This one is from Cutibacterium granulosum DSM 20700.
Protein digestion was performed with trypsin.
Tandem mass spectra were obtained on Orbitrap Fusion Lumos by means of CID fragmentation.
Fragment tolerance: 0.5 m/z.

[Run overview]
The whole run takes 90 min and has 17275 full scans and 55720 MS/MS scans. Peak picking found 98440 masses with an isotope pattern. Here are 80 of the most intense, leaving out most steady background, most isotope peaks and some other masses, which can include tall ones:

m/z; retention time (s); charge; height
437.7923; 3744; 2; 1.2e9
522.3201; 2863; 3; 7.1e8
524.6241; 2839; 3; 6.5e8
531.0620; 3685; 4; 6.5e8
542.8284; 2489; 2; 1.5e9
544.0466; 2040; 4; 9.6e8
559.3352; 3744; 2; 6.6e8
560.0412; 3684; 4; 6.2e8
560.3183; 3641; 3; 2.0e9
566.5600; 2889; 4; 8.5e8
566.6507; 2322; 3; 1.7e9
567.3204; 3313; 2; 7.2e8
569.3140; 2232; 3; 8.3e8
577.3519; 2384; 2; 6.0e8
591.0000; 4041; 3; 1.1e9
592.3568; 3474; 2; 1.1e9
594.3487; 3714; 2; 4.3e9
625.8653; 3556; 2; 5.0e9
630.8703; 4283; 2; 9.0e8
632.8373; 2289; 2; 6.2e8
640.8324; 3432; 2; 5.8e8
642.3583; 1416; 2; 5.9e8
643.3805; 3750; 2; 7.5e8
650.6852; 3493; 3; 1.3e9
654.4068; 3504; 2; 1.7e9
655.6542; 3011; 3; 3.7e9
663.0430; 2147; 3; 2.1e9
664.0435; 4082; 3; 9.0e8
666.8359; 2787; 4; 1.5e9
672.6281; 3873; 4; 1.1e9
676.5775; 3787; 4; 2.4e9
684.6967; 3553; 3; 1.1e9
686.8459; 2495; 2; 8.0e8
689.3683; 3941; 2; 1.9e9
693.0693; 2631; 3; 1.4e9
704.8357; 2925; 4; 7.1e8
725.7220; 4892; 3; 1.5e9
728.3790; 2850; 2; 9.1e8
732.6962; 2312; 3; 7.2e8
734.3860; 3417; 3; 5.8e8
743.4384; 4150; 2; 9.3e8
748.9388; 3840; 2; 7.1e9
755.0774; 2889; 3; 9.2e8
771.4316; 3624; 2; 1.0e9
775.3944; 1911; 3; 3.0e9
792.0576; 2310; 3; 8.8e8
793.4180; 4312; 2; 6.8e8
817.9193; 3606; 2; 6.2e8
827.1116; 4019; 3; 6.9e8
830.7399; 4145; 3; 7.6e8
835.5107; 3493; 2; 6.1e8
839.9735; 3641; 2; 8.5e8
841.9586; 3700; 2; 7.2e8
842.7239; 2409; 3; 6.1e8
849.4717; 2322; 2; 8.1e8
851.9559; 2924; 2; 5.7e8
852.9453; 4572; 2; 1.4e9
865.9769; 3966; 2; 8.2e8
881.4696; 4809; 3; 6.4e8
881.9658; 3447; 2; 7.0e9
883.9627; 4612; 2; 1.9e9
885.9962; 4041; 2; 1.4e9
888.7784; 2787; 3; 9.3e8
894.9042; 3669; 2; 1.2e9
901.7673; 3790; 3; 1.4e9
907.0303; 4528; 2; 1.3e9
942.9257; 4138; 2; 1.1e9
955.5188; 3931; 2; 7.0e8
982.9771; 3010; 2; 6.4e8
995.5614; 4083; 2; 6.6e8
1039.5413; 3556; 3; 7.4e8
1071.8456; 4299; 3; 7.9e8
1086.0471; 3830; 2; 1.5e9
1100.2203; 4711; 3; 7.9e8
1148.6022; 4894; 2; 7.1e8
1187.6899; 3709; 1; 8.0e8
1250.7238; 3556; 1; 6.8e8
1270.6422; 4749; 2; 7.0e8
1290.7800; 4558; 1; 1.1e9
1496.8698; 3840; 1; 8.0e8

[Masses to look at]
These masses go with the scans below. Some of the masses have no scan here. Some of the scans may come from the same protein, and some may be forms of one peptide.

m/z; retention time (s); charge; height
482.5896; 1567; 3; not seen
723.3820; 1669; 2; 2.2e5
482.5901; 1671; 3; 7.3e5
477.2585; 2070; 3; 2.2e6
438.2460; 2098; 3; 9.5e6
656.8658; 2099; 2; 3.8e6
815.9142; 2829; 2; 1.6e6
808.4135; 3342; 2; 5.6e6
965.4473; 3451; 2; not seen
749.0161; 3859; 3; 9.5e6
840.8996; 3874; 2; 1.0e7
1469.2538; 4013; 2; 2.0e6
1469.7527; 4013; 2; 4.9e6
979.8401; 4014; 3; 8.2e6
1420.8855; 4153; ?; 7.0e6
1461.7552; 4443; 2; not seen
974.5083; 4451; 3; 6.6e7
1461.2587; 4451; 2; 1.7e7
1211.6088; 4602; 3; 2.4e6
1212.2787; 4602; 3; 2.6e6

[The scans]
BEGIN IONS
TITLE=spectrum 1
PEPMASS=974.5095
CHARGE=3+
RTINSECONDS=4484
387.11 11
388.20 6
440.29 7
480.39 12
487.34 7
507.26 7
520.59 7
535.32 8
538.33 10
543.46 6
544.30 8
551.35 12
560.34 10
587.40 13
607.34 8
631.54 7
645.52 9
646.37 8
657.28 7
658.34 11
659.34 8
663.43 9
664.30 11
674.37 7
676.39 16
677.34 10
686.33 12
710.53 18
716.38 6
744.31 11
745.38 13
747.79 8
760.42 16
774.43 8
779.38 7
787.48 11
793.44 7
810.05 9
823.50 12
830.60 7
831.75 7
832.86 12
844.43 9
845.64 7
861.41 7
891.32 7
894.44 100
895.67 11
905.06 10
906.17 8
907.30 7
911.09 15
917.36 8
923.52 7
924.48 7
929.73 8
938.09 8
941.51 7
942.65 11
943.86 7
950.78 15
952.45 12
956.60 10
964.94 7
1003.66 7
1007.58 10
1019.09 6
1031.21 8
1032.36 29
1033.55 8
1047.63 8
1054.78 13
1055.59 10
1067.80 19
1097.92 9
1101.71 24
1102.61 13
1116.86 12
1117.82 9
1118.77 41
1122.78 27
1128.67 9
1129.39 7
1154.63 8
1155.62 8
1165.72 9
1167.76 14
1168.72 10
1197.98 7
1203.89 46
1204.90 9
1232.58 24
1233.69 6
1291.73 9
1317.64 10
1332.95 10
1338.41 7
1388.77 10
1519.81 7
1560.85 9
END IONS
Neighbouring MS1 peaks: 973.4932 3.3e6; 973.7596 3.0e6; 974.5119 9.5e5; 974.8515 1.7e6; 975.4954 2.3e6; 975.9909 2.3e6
Candidate: EEVGTVITSGDGIAHIAGLPSAMANELLR
Match confidence: highly likely
Fragment annotation:
- 551.35: y10++
- 832.86: y16++
- 911.09: b19++
- 1097.92: y22++
- 1101.71: y10
- 1102.61: y10 M+1
- 1203.89: y24++
- 1317.64: b27++

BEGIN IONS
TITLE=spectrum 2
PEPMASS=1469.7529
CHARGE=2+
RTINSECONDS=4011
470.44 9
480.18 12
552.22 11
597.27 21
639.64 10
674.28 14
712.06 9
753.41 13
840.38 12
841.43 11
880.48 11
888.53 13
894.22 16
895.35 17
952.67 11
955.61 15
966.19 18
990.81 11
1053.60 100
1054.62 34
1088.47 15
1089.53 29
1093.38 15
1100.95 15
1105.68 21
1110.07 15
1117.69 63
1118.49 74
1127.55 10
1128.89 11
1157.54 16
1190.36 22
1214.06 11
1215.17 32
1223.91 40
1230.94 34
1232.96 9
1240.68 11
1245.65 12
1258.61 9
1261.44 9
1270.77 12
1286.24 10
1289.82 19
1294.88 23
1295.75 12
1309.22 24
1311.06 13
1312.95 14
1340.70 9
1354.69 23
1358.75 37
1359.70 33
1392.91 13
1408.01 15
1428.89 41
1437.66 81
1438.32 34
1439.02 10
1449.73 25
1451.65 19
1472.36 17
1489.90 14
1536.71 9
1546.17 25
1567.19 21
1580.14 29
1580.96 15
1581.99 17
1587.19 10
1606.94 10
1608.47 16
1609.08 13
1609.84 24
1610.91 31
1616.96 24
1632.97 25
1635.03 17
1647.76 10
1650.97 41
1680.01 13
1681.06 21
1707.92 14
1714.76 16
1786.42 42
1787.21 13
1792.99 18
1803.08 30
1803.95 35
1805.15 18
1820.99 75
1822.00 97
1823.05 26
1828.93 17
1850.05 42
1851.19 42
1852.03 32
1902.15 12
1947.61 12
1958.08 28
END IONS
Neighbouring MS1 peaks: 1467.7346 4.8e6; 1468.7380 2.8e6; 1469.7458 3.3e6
Candidate: EEVGTVITSGDGIAHIAGLPSAM[Oxidation]ANELLR via the M+1 peak
Match confidence: highly likely
Close rivals: EEVGTVITSGDGIAHIAGLPSAM[Oxidation]AN[Deamidated]ELLR - less likely
A deamidated peptide is hard to tell from a heavier isotope of the unmodified one.
Fragment annotation (first sequence):
- 597.27: b6-H2O
- 888.53: a9
- 955.61: b10-H2O
- 1088.47: b11
- 1105.68: y22++
- 1117.69: y10
- 1127.55: b12-H2O
- 1230.94: y11
- 1240.68: b13-H2O
- 1258.61: b13
- 1270.77: y12-NH3
- 1358.75: y13
- 1359.70: y13 M+1
- 1609.08: y15
- 1632.97: b17-H2O
- 1650.97: b17
- 1680.01: y16
- 1707.92: b18
- 1792.99: y17
- 1803.08: b19-H2O
- 1803.95: b19-H2O M+1
- 1820.99: b19
- 1822.00: b19 M+1
- 1850.05: y18
- 1851.19: y18 M+1

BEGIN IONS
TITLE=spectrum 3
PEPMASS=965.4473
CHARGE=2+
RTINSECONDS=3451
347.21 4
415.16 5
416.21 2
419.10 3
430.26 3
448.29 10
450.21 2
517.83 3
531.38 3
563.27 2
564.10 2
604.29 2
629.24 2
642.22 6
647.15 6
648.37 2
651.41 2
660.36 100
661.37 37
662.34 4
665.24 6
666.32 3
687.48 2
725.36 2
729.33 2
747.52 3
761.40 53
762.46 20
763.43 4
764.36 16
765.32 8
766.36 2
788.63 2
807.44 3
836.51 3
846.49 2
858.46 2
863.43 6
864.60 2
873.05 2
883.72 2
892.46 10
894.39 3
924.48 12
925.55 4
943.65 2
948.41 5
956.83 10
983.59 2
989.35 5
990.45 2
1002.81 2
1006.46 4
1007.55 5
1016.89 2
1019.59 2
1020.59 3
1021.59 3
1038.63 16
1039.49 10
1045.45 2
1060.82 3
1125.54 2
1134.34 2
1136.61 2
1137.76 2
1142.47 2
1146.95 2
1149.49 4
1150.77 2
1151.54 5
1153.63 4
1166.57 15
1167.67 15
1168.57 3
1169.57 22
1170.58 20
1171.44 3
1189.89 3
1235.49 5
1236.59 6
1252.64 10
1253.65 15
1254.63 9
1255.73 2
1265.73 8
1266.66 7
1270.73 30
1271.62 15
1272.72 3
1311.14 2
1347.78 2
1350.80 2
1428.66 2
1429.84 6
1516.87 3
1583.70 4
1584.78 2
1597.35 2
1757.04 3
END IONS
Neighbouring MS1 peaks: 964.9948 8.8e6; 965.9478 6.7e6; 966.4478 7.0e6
Candidate: DALDSYVQNYTPDTATR
Match confidence: almost certain
Fragment annotation:
- 347.21: y3
- 415.16: b4
- 416.21: b4 M+1
- 430.26: y4-H2O
- 448.29: y4
- 563.27: y5
- 660.36: y6
- 661.37: y6 M+1
- 665.24: b6
- 666.32: b6 M+1
- 761.40: y7
- 762.46: y7 M+1
- 764.36: b7
- 765.32: b7 M+1
- 892.46: b8
- 924.48: y8
- 925.55: y8 M+1
- 1006.46: b9
- 1020.59: y9-H2O
- 1021.59: y9-NH3
- 1038.63: y9
- 1039.49: y9 M+1
- 1149.49: y10-NH3
- 1151.54: b10-H2O
- 1166.57: y10
- 1169.57: b10
- 1170.58: b10 M+1
- 1252.64: b11-H2O
- 1253.65: b11-NH3
- 1254.63: b11-NH3 M+1
- 1265.73: y11
- 1266.66: y11 M+1
- 1270.73: b11
- 1271.62: b11 M+1
- 1428.66: y12
- 1583.70: b14
- 1584.78: b14 M+1

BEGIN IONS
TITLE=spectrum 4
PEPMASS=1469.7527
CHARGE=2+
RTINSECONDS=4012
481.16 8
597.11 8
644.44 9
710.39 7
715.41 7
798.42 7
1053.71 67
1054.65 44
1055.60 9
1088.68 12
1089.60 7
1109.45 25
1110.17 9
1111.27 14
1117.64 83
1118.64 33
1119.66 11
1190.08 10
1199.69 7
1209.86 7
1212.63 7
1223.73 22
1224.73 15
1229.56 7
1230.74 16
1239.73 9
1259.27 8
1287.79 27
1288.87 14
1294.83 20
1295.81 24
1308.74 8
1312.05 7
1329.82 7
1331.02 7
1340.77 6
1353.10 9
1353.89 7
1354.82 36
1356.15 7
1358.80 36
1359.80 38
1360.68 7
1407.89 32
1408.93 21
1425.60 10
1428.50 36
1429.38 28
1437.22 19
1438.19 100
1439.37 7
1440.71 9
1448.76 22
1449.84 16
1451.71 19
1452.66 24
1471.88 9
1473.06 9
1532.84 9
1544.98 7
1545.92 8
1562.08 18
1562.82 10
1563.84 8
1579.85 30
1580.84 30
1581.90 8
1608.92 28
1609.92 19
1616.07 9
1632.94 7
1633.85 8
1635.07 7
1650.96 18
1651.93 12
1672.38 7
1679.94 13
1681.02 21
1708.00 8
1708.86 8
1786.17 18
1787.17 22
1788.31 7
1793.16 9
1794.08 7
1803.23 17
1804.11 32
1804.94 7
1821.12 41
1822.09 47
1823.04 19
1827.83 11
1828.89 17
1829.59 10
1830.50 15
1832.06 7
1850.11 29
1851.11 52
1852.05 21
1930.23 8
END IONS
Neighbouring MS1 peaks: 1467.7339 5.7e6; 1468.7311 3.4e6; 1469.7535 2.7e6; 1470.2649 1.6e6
Candidate: EEVGTVITSGDGIAHIAGLPSAM[Oxidation]ANELLR via the M+1 peak
Match confidence: highly likely
Fragment annotation:
- 644.44: y5
- 710.39: b7-H2O
- 715.41: y6
- 1088.68: b11
- 1089.60: b11 M+1
- 1117.64: y10
- 1118.64: y10 M+1
- 1212.63: y11-H2O
- 1230.74: y11
- 1287.79: y12
- 1288.87: y12 M+1
- 1329.82: b14
- 1331.02: b14 M+1
- 1340.77: y13-H2O
- 1358.80: y13
- 1359.80: y13 M+1
- 1448.76: b15-H2O
- 1449.84: b15-H2O M+1
- 1471.88: y14
- 1473.06: y14 M+1
- 1579.85: b16
- 1580.84: b16 M+1
- 1608.92: y15
- 1609.92: y15 M+1
- 1632.94: b17-H2O
- 1633.85: b17-H2O M+1
- 1650.96: b17
- 1651.93: b17 M+1
- 1679.94: y16
- 1708.00: b18
- 1708.86: b18 M+1
- 1793.16: y17
- 1794.08: y17 M+1
- 1821.12: b19
- 1822.09: b19 M+1
- 1832.06: y18-H2O
- 1850.11: y18

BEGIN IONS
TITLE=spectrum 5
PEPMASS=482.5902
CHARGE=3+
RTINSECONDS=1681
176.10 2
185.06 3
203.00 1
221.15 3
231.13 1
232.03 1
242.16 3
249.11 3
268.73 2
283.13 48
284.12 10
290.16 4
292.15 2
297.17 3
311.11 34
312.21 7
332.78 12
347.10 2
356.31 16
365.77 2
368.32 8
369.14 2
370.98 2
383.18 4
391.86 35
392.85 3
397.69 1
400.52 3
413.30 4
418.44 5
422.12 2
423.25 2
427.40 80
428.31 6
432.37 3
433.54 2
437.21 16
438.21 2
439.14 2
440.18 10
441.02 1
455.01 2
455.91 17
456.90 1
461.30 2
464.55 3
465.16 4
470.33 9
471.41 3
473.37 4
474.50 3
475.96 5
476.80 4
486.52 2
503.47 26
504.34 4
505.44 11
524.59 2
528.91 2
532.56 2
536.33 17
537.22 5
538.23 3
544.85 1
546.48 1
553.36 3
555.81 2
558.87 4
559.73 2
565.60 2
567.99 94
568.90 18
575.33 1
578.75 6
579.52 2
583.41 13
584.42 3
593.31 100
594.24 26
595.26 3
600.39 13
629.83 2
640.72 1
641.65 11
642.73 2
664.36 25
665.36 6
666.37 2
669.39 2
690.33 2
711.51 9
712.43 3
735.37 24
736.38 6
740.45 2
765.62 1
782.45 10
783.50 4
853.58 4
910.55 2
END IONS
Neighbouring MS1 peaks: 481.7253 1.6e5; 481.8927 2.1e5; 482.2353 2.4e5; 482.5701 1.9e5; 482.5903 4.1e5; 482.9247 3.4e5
Candidate: RALEIQAAGVM[Oxidation]DR
Match confidence: almost certain
Fragment annotation:
- 290.16: y2
- 332.78: y6++
- 356.31: b6++
- 368.32: y7++
- 391.86: b7++
- 427.40: b8++
- 432.37: y8++
- 437.21: y3
- 438.21: y3 M+1
- 455.91: b9++
- 470.33: b4
- 471.41: b4 M+1
- 505.44: b10++
- 536.33: y4
- 537.22: y4 M+1
- 553.36: y10++
- 583.41: b5
- 584.42: b5 M+1
- 593.31: y5
- 594.24: y5 M+1
- 664.36: y6
- 665.36: y6 M+1
- 711.51: b6
- 712.43: b6 M+1
- 735.37: y7
- 736.38: y7 M+1
- 782.45: b7
- 783.50: b7 M+1
- 853.58: b8
- 910.55: b9

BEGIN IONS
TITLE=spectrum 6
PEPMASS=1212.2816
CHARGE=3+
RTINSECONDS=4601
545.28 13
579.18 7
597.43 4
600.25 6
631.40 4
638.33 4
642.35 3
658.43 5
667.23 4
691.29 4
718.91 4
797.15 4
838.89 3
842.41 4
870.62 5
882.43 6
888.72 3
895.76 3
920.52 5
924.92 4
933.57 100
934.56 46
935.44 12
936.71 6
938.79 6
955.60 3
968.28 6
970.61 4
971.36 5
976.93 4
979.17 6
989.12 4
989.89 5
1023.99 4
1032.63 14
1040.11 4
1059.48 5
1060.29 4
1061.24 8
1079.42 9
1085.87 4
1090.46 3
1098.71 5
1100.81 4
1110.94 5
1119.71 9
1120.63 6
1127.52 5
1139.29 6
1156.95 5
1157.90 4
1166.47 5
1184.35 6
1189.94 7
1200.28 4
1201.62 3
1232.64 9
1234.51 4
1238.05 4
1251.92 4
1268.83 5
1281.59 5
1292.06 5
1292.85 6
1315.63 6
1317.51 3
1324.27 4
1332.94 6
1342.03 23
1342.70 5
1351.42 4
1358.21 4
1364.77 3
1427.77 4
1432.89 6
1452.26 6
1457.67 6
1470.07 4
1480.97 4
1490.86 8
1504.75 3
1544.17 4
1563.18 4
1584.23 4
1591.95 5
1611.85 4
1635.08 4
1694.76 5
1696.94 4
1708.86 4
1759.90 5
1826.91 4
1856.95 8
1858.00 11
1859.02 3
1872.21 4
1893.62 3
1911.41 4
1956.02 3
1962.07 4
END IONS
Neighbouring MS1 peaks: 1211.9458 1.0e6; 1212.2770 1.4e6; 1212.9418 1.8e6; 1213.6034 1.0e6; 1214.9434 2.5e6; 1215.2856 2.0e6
Candidate: EIGVVVLGDSEGIDEGSTVTGTGEVLSVPVGDGYLGR via the M+2 peak
Match confidence: highly likely
Fragment annotation:
- 597.43: b6
- 933.57: y9
- 934.56: y9 M+1
- 989.12: y20++
- 1032.63: y10
- 1061.24: y22++
- 1098.71: b11
- 1119.71: y11
- 1120.63: y11 M+1
- 1232.64: y12
- 1268.83: b13
- 1342.03: b28-H2O++
- 1856.95: b19
- 1858.00: y19-H2O

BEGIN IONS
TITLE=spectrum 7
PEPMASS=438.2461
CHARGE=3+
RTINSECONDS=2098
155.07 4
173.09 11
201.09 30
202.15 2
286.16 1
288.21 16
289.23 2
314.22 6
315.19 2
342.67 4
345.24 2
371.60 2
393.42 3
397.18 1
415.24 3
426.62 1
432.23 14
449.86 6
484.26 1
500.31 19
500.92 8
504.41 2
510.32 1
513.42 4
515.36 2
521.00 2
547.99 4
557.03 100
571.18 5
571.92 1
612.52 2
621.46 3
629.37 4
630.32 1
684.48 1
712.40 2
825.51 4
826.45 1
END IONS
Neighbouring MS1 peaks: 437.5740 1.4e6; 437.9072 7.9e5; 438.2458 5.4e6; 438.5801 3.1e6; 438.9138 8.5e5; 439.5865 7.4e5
Candidate: AELTIRPEDIR
Match confidence: almost certain
Fragment annotation:
- 173.09: a2
- 201.09: b2
- 288.21: y2
- 314.22: b3
- 342.67: b6++
- 393.42: y6++
- 415.24: b4
- 432.23: prec-H2O+++
- 449.86: y7++
- 500.31: y8++
- 513.42: b9++
- 515.36: y4-NH3
- 547.99: y9-H2O++
- 557.03: y9++
- 621.46: y10++
- 629.37: y5
- 630.32: y5 M+1

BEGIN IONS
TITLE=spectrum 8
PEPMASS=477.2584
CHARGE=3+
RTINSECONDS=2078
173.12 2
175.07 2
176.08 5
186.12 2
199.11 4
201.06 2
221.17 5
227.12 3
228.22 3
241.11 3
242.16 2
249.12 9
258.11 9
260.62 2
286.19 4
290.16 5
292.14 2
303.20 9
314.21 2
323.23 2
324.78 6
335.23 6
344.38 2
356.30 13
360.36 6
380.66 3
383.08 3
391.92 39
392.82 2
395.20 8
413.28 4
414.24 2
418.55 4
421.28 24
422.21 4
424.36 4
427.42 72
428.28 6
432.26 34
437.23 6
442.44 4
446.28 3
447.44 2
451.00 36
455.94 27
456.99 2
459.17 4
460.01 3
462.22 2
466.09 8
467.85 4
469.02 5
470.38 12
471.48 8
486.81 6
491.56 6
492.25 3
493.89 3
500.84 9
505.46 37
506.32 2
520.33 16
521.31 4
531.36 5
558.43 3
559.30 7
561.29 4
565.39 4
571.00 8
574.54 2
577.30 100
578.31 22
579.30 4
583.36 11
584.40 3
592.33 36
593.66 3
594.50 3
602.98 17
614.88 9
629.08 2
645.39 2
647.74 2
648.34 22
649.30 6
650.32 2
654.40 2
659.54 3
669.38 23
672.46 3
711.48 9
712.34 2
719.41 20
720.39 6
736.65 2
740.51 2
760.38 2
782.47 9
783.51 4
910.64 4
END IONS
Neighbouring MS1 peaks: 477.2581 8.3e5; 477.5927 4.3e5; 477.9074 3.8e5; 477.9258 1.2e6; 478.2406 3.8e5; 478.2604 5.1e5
Relative to scan 5, the neutral mass is about 16.00 Da lighter. Shared peaks include scan 5's b6++, b7, b7++, b8++, b9, b9++, b10++ and y2. Moved by the same mass: scan 5's y3 to 421.28, y4 to 520.33, y5 to 577.30, y6 to 648.34, y7 to 719.41.
Candidate: RALEIQAAGVMDR
Match confidence: almost certain
Fragment annotation:
- 228.22: b2
- 290.16: y2
- 356.30: b6++
- 391.92: b7++
- 421.28: y3
- 422.21: y3 M+1
- 427.42: b8++
- 455.94: b9++
- 470.38: b4
- 505.46: b10++
- 520.33: y4
- 521.31: y4 M+1
- 559.30: y5-H2O
- 565.39: b5-H2O
- 571.00: b11++
- 577.30: y5
- 578.31: y5 M+1
- 583.36: b5
- 584.40: b5 M+1
- 648.34: y6
- 649.30: y6 M+1
- 711.48: b6
- 712.34: b6 M+1
- 719.41: y7
- 720.39: y7 M+1
- 782.47: b7
- 783.51: b7 M+1
- 910.64: b9

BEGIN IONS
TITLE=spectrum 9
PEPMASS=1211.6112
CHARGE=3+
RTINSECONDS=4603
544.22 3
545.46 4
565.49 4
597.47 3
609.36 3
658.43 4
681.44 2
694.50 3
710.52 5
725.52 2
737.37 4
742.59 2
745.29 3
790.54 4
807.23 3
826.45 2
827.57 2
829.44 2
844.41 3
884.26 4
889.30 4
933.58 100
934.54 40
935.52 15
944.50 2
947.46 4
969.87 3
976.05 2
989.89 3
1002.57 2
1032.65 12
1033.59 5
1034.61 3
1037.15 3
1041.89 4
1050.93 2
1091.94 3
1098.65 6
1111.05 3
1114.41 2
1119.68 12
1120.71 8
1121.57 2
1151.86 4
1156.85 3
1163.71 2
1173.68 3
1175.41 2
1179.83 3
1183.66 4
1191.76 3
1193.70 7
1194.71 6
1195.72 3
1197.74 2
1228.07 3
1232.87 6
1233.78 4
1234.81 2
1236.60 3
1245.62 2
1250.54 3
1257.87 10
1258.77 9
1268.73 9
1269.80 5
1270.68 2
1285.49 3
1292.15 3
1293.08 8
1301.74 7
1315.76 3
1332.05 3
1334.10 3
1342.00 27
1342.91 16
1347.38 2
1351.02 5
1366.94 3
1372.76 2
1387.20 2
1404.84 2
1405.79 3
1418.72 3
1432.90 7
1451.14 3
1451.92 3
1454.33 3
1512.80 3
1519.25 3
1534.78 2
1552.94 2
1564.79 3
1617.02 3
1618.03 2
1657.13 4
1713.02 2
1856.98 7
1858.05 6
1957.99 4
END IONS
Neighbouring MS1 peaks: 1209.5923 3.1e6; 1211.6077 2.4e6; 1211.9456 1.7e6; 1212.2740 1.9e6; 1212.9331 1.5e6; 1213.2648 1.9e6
Candidate: EIGVVVLGDSEGIDEGSTVTGTGEVLSVPVGDGYLGR
Match confidence: highly likely
Fragment annotation:
- 565.49: y5
- 597.47: b6
- 710.52: b7
- 737.37: y7
- 933.58: y9
- 934.54: y9 M+1
- 1032.65: y10
- 1033.59: y10 M+1
- 1098.65: b11
- 1119.68: y11
- 1120.71: y11 M+1
- 1232.87: y12
- 1233.78: y12 M+1
- 1257.87: b26++
- 1268.73: b13
- 1269.80: b13 M+1
- 1342.00: b28-H2O++
- 1512.80: b15
- 1856.98: b19
- 1957.99: b20

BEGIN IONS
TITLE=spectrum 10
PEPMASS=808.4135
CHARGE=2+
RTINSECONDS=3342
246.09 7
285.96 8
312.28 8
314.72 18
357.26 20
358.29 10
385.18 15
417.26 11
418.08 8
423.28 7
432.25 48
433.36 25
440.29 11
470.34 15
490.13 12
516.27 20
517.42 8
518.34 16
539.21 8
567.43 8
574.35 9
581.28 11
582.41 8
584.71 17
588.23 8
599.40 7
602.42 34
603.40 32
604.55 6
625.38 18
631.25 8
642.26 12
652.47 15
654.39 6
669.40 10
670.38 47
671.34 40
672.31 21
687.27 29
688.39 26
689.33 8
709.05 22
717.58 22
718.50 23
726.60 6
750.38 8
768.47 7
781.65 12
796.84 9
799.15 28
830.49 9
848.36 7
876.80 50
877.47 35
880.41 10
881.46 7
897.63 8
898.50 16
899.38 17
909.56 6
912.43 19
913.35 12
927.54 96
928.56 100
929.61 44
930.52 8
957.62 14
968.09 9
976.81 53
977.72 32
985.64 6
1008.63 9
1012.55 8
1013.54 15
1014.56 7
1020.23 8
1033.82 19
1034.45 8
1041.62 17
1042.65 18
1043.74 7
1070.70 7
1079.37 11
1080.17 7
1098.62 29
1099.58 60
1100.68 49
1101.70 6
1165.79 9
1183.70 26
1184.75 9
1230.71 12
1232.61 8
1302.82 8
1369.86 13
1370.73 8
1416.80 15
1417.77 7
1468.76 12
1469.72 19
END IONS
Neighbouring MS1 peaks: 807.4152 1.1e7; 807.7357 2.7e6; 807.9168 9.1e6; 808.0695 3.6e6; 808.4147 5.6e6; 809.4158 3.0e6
Candidate: VVDAMGN[Deamidated]PIDGLGEVK via the M+1 peak
Match confidence: highly likely
Fragment annotation:
- 246.09: y2
- 357.26: a4 or y3-H2O
- 385.18: b4
- 432.25: y4
- 516.27: b5
- 517.42: b5 M+1
- 602.42: y6
- 670.38: b7-H2O
- 709.05: y14++
- 768.47: b8-NH3
- 799.15: prec-H2O++
- 830.49: y8
- 880.41: b9-H2O
- 898.50: b9
- 909.56: y9-H2O
- 927.54: y9
- 1013.54: b10
- 1014.56: b10 M+1
- 1042.65: y10
- 1043.74: y10 M+1
- 1070.70: b11
- 1099.58: y11
- 1100.68: y11 M+1
- 1183.70: b12
- 1184.75: b12 M+1
- 1230.71: y12
- 1416.80: y14
- 1417.77: y14 M+1
- 1468.76: b15

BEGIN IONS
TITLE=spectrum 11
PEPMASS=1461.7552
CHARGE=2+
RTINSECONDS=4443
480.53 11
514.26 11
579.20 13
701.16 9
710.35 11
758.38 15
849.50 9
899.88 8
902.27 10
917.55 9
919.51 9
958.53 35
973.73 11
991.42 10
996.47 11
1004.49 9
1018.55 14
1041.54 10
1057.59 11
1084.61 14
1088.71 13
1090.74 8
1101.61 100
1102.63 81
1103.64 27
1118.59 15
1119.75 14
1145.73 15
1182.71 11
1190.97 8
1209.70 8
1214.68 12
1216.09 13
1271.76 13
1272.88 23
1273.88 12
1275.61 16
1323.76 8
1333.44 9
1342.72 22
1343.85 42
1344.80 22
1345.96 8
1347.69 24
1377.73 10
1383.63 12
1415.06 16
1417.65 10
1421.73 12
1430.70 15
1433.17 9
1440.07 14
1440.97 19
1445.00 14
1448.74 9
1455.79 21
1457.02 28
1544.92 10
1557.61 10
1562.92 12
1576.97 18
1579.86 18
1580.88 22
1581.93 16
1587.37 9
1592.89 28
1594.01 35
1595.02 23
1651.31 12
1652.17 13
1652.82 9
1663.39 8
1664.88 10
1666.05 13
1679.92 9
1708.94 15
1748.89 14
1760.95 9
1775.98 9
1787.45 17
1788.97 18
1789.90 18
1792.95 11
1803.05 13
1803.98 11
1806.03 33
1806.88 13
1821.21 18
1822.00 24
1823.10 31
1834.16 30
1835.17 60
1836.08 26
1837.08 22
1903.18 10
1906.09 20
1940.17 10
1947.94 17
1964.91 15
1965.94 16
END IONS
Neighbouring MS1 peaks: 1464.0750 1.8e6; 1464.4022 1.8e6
Candidate: EEVGTVITSGDGIAHIAGLPSAMANELLR via the M+1 peak
Match confidence: more likely than not
Close rivals: EEVGTVITSGDGIAHIAGLPSAMAN[Deamidated]ELLR - less likely
A deamidated peptide is hard to tell from a heavier isotope of the unmodified one.
Fragment annotation (first sequence):
- 710.35: b7-H2O
- 917.55: y8
- 1004.49: y9
- 1084.61: y10-NH3
- 1101.61: y10
- 1102.63: y10 M+1
- 1214.68: y11
- 1271.76: y12
- 1342.72: y13
- 1448.74: b15-H2O
- 1455.79: y14
- 1579.86: b16
- 1592.89: y15
- 1679.92: a18
- 1834.16: y18

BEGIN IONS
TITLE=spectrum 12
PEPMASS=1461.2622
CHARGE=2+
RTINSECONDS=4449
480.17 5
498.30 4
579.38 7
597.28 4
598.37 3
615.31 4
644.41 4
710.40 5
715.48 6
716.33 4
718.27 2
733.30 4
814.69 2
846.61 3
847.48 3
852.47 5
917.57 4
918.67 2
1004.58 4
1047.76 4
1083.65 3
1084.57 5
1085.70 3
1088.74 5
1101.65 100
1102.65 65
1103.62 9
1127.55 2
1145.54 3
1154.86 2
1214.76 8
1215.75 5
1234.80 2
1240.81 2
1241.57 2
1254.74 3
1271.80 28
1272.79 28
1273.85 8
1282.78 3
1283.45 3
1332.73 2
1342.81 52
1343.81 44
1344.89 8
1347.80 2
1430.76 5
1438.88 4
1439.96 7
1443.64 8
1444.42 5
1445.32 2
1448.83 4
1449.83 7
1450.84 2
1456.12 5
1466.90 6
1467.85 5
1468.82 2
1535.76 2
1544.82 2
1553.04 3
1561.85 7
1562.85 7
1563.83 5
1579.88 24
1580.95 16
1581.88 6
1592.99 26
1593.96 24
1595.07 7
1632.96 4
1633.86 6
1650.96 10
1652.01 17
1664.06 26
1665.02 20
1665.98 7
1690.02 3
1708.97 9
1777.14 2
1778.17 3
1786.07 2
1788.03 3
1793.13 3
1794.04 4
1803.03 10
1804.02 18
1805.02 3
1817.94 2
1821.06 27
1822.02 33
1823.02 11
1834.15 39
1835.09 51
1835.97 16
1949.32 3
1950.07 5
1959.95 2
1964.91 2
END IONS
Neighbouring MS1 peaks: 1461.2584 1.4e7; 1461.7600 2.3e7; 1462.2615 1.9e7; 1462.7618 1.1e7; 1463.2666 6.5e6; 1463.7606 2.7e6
Candidate: EEVGTVITSGDGIAHIAGLPSAMANELLR
Match confidence: almost certain
Fragment annotation:
- 498.30: b5-H2O
- 615.31: b6
- 644.41: y5
- 710.40: b7-H2O
- 715.48: y6
- 846.61: y7
- 917.57: y8
- 918.67: y8 M+1
- 1004.58: y9
- 1083.65: y10-H2O
- 1084.57: y10-NH3
- 1085.70: y10-NH3 M+1
- 1101.65: y10
- 1102.65: y10 M+1
- 1127.55: b12-H2O
- 1214.76: y11
- 1215.75: y11 M+1
- 1240.81: b13-H2O
- 1271.80: y12
- 1282.78: y26++
- 1342.81: y13
- 1343.81: y13 M+1
- 1448.83: b15-H2O
- 1466.90: b15
- 1467.85: b15 M+1
- 1561.85: b16-H2O
- 1562.85: b16-H2O M+1
- 1579.88: b16
- 1580.95: b16 M+1
- 1592.99: y15
- 1593.96: y15 M+1
- 1632.96: b17-H2O
- 1650.96: b17
- 1664.06: y16
- 1665.02: y16 M+1
- 1690.02: b18-H2O
- 1777.14: y17
- 1778.17: y17 M+1
- 1803.03: b19-H2O
- 1804.02: b19-NH3
- 1805.02: b19-NH3 M+1
- 1821.06: b19
- 1822.02: b19 M+1
- 1834.15: y18
- 1835.09: y18 M+1

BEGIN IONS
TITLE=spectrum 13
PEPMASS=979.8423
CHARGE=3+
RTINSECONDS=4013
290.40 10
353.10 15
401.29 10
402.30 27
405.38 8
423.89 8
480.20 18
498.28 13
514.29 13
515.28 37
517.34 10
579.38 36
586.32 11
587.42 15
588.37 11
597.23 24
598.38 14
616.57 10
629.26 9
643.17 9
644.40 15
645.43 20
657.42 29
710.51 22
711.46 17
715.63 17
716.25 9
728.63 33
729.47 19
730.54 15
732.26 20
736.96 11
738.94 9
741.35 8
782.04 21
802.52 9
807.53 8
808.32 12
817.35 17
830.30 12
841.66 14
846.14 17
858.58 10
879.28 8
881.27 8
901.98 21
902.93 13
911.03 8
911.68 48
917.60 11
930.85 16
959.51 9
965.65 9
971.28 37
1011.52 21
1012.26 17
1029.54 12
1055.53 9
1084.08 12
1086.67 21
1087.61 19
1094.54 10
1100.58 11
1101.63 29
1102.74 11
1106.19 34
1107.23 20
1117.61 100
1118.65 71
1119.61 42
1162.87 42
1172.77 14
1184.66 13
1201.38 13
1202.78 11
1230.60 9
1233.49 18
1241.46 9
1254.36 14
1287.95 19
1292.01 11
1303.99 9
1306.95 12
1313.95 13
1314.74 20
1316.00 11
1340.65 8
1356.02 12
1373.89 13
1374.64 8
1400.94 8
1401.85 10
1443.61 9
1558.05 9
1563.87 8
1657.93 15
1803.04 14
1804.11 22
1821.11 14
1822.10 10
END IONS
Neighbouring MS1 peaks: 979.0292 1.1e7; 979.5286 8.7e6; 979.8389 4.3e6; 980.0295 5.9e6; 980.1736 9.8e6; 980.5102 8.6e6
Against scan 12, the neutral mass is about 16.00 Da heavier. The peaks in common include scan 12's b19 and y5. Moved by the same mass: that scan's y10 to 1117.61, y11 to 1230.60.
Candidate: EEVGTVITSGDGIAHIAGLPSAM[Oxidation]ANELLR
Match confidence: highly likely
Fragment annotation:
- 401.29: y3
- 498.28: b5-H2O
- 597.23: b6-H2O
- 644.40: y5
- 728.63: b7
- 729.47: b7 M+1
- 808.32: y24+++
- 901.98: b19-H2O++
- 911.03: b19++
- 959.51: b20++
- 1011.52: y20++
- 1029.54: b22-H2O++
- 1055.53: y21++
- 1100.58: y10-NH3
- 1117.61: y10
- 1118.65: y10 M+1
- 1230.60: y11
- 1821.11: b19
- 1822.10: b19 M+1

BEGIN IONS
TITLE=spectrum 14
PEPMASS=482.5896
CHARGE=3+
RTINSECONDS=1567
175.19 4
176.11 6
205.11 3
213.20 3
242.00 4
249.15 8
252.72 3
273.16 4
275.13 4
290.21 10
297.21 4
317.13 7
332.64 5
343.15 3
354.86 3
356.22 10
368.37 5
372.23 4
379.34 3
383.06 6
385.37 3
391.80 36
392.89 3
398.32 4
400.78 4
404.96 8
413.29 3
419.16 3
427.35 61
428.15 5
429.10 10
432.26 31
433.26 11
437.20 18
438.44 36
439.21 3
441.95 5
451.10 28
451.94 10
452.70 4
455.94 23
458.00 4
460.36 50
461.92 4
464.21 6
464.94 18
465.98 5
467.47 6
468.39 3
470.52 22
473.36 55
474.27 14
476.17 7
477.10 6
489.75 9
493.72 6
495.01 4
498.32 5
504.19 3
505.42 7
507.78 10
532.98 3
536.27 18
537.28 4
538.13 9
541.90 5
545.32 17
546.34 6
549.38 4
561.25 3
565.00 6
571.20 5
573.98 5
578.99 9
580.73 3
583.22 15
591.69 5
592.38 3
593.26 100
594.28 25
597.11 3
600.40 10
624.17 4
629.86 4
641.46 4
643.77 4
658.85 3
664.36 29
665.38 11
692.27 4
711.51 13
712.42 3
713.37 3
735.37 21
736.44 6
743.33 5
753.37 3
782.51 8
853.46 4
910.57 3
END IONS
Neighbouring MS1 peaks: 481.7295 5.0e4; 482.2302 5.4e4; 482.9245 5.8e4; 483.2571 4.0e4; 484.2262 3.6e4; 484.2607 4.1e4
The same precursor as scan 5, but 2 min earlier. The peaks in common include scan 5's b9++, y2, y3, y4, y5, y6, y7 and y8++.
Candidate: RALEIQAAGVM[Oxidation]DR
Match confidence: almost certain
Fragment annotation:
- 175.19: y1
- 290.21: y2
- 356.22: b6++
- 391.80: b7++
- 427.35: b8++
- 432.26: y8++
- 437.20: y3
- 455.94: b9++
- 536.27: y4
- 537.28: y4 M+1
- 578.99: b11++
- 593.26: y5
- 594.28: y5 M+1
- 664.36: y6
- 665.38: y6 M+1
- 711.51: b6
- 712.42: b6 M+1
- 735.37: y7
- 736.44: y7 M+1
- 782.51: b7
- 853.46: b8
- 910.57: b9

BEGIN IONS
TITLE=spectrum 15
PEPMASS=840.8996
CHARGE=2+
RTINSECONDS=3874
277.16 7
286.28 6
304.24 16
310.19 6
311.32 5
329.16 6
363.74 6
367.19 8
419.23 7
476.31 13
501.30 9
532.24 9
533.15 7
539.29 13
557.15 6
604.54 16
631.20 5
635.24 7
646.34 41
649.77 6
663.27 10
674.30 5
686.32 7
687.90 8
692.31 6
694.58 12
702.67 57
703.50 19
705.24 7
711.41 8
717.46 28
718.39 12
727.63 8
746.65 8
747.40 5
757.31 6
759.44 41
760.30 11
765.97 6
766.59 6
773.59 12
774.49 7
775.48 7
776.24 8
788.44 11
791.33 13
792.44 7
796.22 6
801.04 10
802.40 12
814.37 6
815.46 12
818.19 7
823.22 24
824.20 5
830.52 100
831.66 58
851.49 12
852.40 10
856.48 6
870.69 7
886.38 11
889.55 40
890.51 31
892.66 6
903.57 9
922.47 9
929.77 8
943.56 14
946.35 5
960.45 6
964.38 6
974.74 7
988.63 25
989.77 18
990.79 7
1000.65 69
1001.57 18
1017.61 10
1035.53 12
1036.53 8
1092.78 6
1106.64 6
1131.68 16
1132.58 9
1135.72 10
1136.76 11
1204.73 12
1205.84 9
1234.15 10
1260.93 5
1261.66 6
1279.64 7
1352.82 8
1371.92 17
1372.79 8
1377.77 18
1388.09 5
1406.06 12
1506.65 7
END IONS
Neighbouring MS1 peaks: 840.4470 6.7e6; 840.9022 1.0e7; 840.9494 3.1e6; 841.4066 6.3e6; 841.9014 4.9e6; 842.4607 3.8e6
Candidate: FEN[Deamidated]GTMGIALNLDER
Match confidence: highly likely
Fragment annotation:
- 277.16: b2
- 286.28: y2-H2O
- 304.24: y2
- 419.23: y3
- 532.24: b5-H2O
- 646.34: y5
- 663.27: b6-H2O
- 702.67: y13++
- 759.44: y6
- 760.30: y6 M+1
- 830.52: y7
- 831.66: y7 M+1
- 851.49: b8
- 922.47: b9
- 943.56: y8
- 1000.65: y9
- 1001.57: y9 M+1
- 1017.61: b10-H2O
- 1035.53: b10
- 1036.53: b10 M+1
- 1131.68: y10
- 1377.77: b13
- 1506.65: b14

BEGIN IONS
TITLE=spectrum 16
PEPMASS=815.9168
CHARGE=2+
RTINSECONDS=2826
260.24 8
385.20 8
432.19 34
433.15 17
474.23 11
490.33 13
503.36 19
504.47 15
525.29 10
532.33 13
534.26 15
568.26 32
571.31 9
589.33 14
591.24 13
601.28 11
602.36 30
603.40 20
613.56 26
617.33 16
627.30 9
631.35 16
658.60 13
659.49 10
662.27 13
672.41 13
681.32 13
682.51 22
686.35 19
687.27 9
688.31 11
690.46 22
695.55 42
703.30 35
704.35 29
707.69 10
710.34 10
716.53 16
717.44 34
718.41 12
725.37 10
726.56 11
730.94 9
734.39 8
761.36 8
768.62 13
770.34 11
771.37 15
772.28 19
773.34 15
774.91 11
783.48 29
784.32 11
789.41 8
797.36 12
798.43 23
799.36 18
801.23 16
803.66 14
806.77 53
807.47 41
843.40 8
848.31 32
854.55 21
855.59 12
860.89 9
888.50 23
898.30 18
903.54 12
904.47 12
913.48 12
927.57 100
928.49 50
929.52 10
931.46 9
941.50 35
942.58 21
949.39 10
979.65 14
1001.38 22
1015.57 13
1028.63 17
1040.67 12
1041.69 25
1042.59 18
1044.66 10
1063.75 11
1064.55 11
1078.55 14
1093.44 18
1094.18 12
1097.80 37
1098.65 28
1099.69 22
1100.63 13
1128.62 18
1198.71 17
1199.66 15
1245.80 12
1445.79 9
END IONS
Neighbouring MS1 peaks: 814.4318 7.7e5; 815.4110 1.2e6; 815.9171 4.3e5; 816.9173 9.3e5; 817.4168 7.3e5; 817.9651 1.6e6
Candidate: VVDAM[Oxidation]GNPIDGLGEVK via the M+1 peak
Match confidence: almost certain
Fragment annotation:
- 385.20: b4
- 432.19: y4
- 532.33: b5
- 571.31: b6-H2O
- 589.33: b6
- 602.36: y6
- 686.35: b7-NH3
- 687.27: b7-NH3 M+1
- 703.30: b7
- 716.53: y14++
- 717.44: y7
- 718.41: y7 M+1
- 806.77: prec-H2O++
- 913.48: b9
- 927.57: y9
- 928.49: y9 M+1
- 1041.69: y10
- 1042.59: y10 M+1
- 1098.65: y11
- 1099.69: y11 M+1
- 1198.71: b12
- 1199.66: b12 M+1
- 1245.80: y12

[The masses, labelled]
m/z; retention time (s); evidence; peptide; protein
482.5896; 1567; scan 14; RALEIQAAGVM[Oxidation]DR; atpA
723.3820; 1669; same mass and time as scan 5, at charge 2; RALEIQAAGVM[Oxidation]DR; atpA
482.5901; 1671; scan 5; RALEIQAAGVM[Oxidation]DR; atpA
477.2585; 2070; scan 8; RALEIQAAGVMDR; atpA
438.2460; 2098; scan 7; AELTIRPEDIR; atpA
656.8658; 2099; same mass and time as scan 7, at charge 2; AELTIRPEDIR; atpA
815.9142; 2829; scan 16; VVDAM[Oxidation]GNPIDGLGEVK via the M+1 peak; atpA
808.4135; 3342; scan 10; VVDAMGN[Deamidated]PIDGLGEVK via the M+1 peak; atpA
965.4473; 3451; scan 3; DALDSYVQNYTPDTATR; atpA
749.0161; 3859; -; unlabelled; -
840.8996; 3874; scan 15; FEN[Deamidated]GTMGIALNLDER; atpA
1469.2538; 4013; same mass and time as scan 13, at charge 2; EEVGTVITSGDGIAHIAGLPSAM[Oxidation]ANELLR; atpA
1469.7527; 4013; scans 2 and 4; EEVGTVITSGDGIAHIAGLPSAM[Oxidation]ANELLR via the M+1 peak; atpA
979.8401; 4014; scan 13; EEVGTVITSGDGIAHIAGLPSAM[Oxidation]ANELLR; atpA
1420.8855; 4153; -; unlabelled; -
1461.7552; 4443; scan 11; EEVGTVITSGDGIAHIAGLPSAMANELLR via the M+1 peak (uncertain); atpA
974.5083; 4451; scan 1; EEVGTVITSGDGIAHIAGLPSAMANELLR; atpA
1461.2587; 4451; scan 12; EEVGTVITSGDGIAHIAGLPSAMANELLR; atpA
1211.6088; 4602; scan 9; EIGVVVLGDSEGIDEGSTVTGTGEVLSVPVGDGYLGR; atpA
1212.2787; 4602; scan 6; EIGVVVLGDSEGIDEGSTVTGTGEVLSVPVGDGYLGR via the M+2 peak; atpA

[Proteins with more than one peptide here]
- Scans 1, 2, 3, 4, 5, 6, 7, 8, 9, 10, 11, 12, 13, 14, 15 and 16: 7 peptides of ATP synthase subunit alpha (atpA, U1GMK3). These scans cover residues 2-126 and 132-144 of its 545 residues.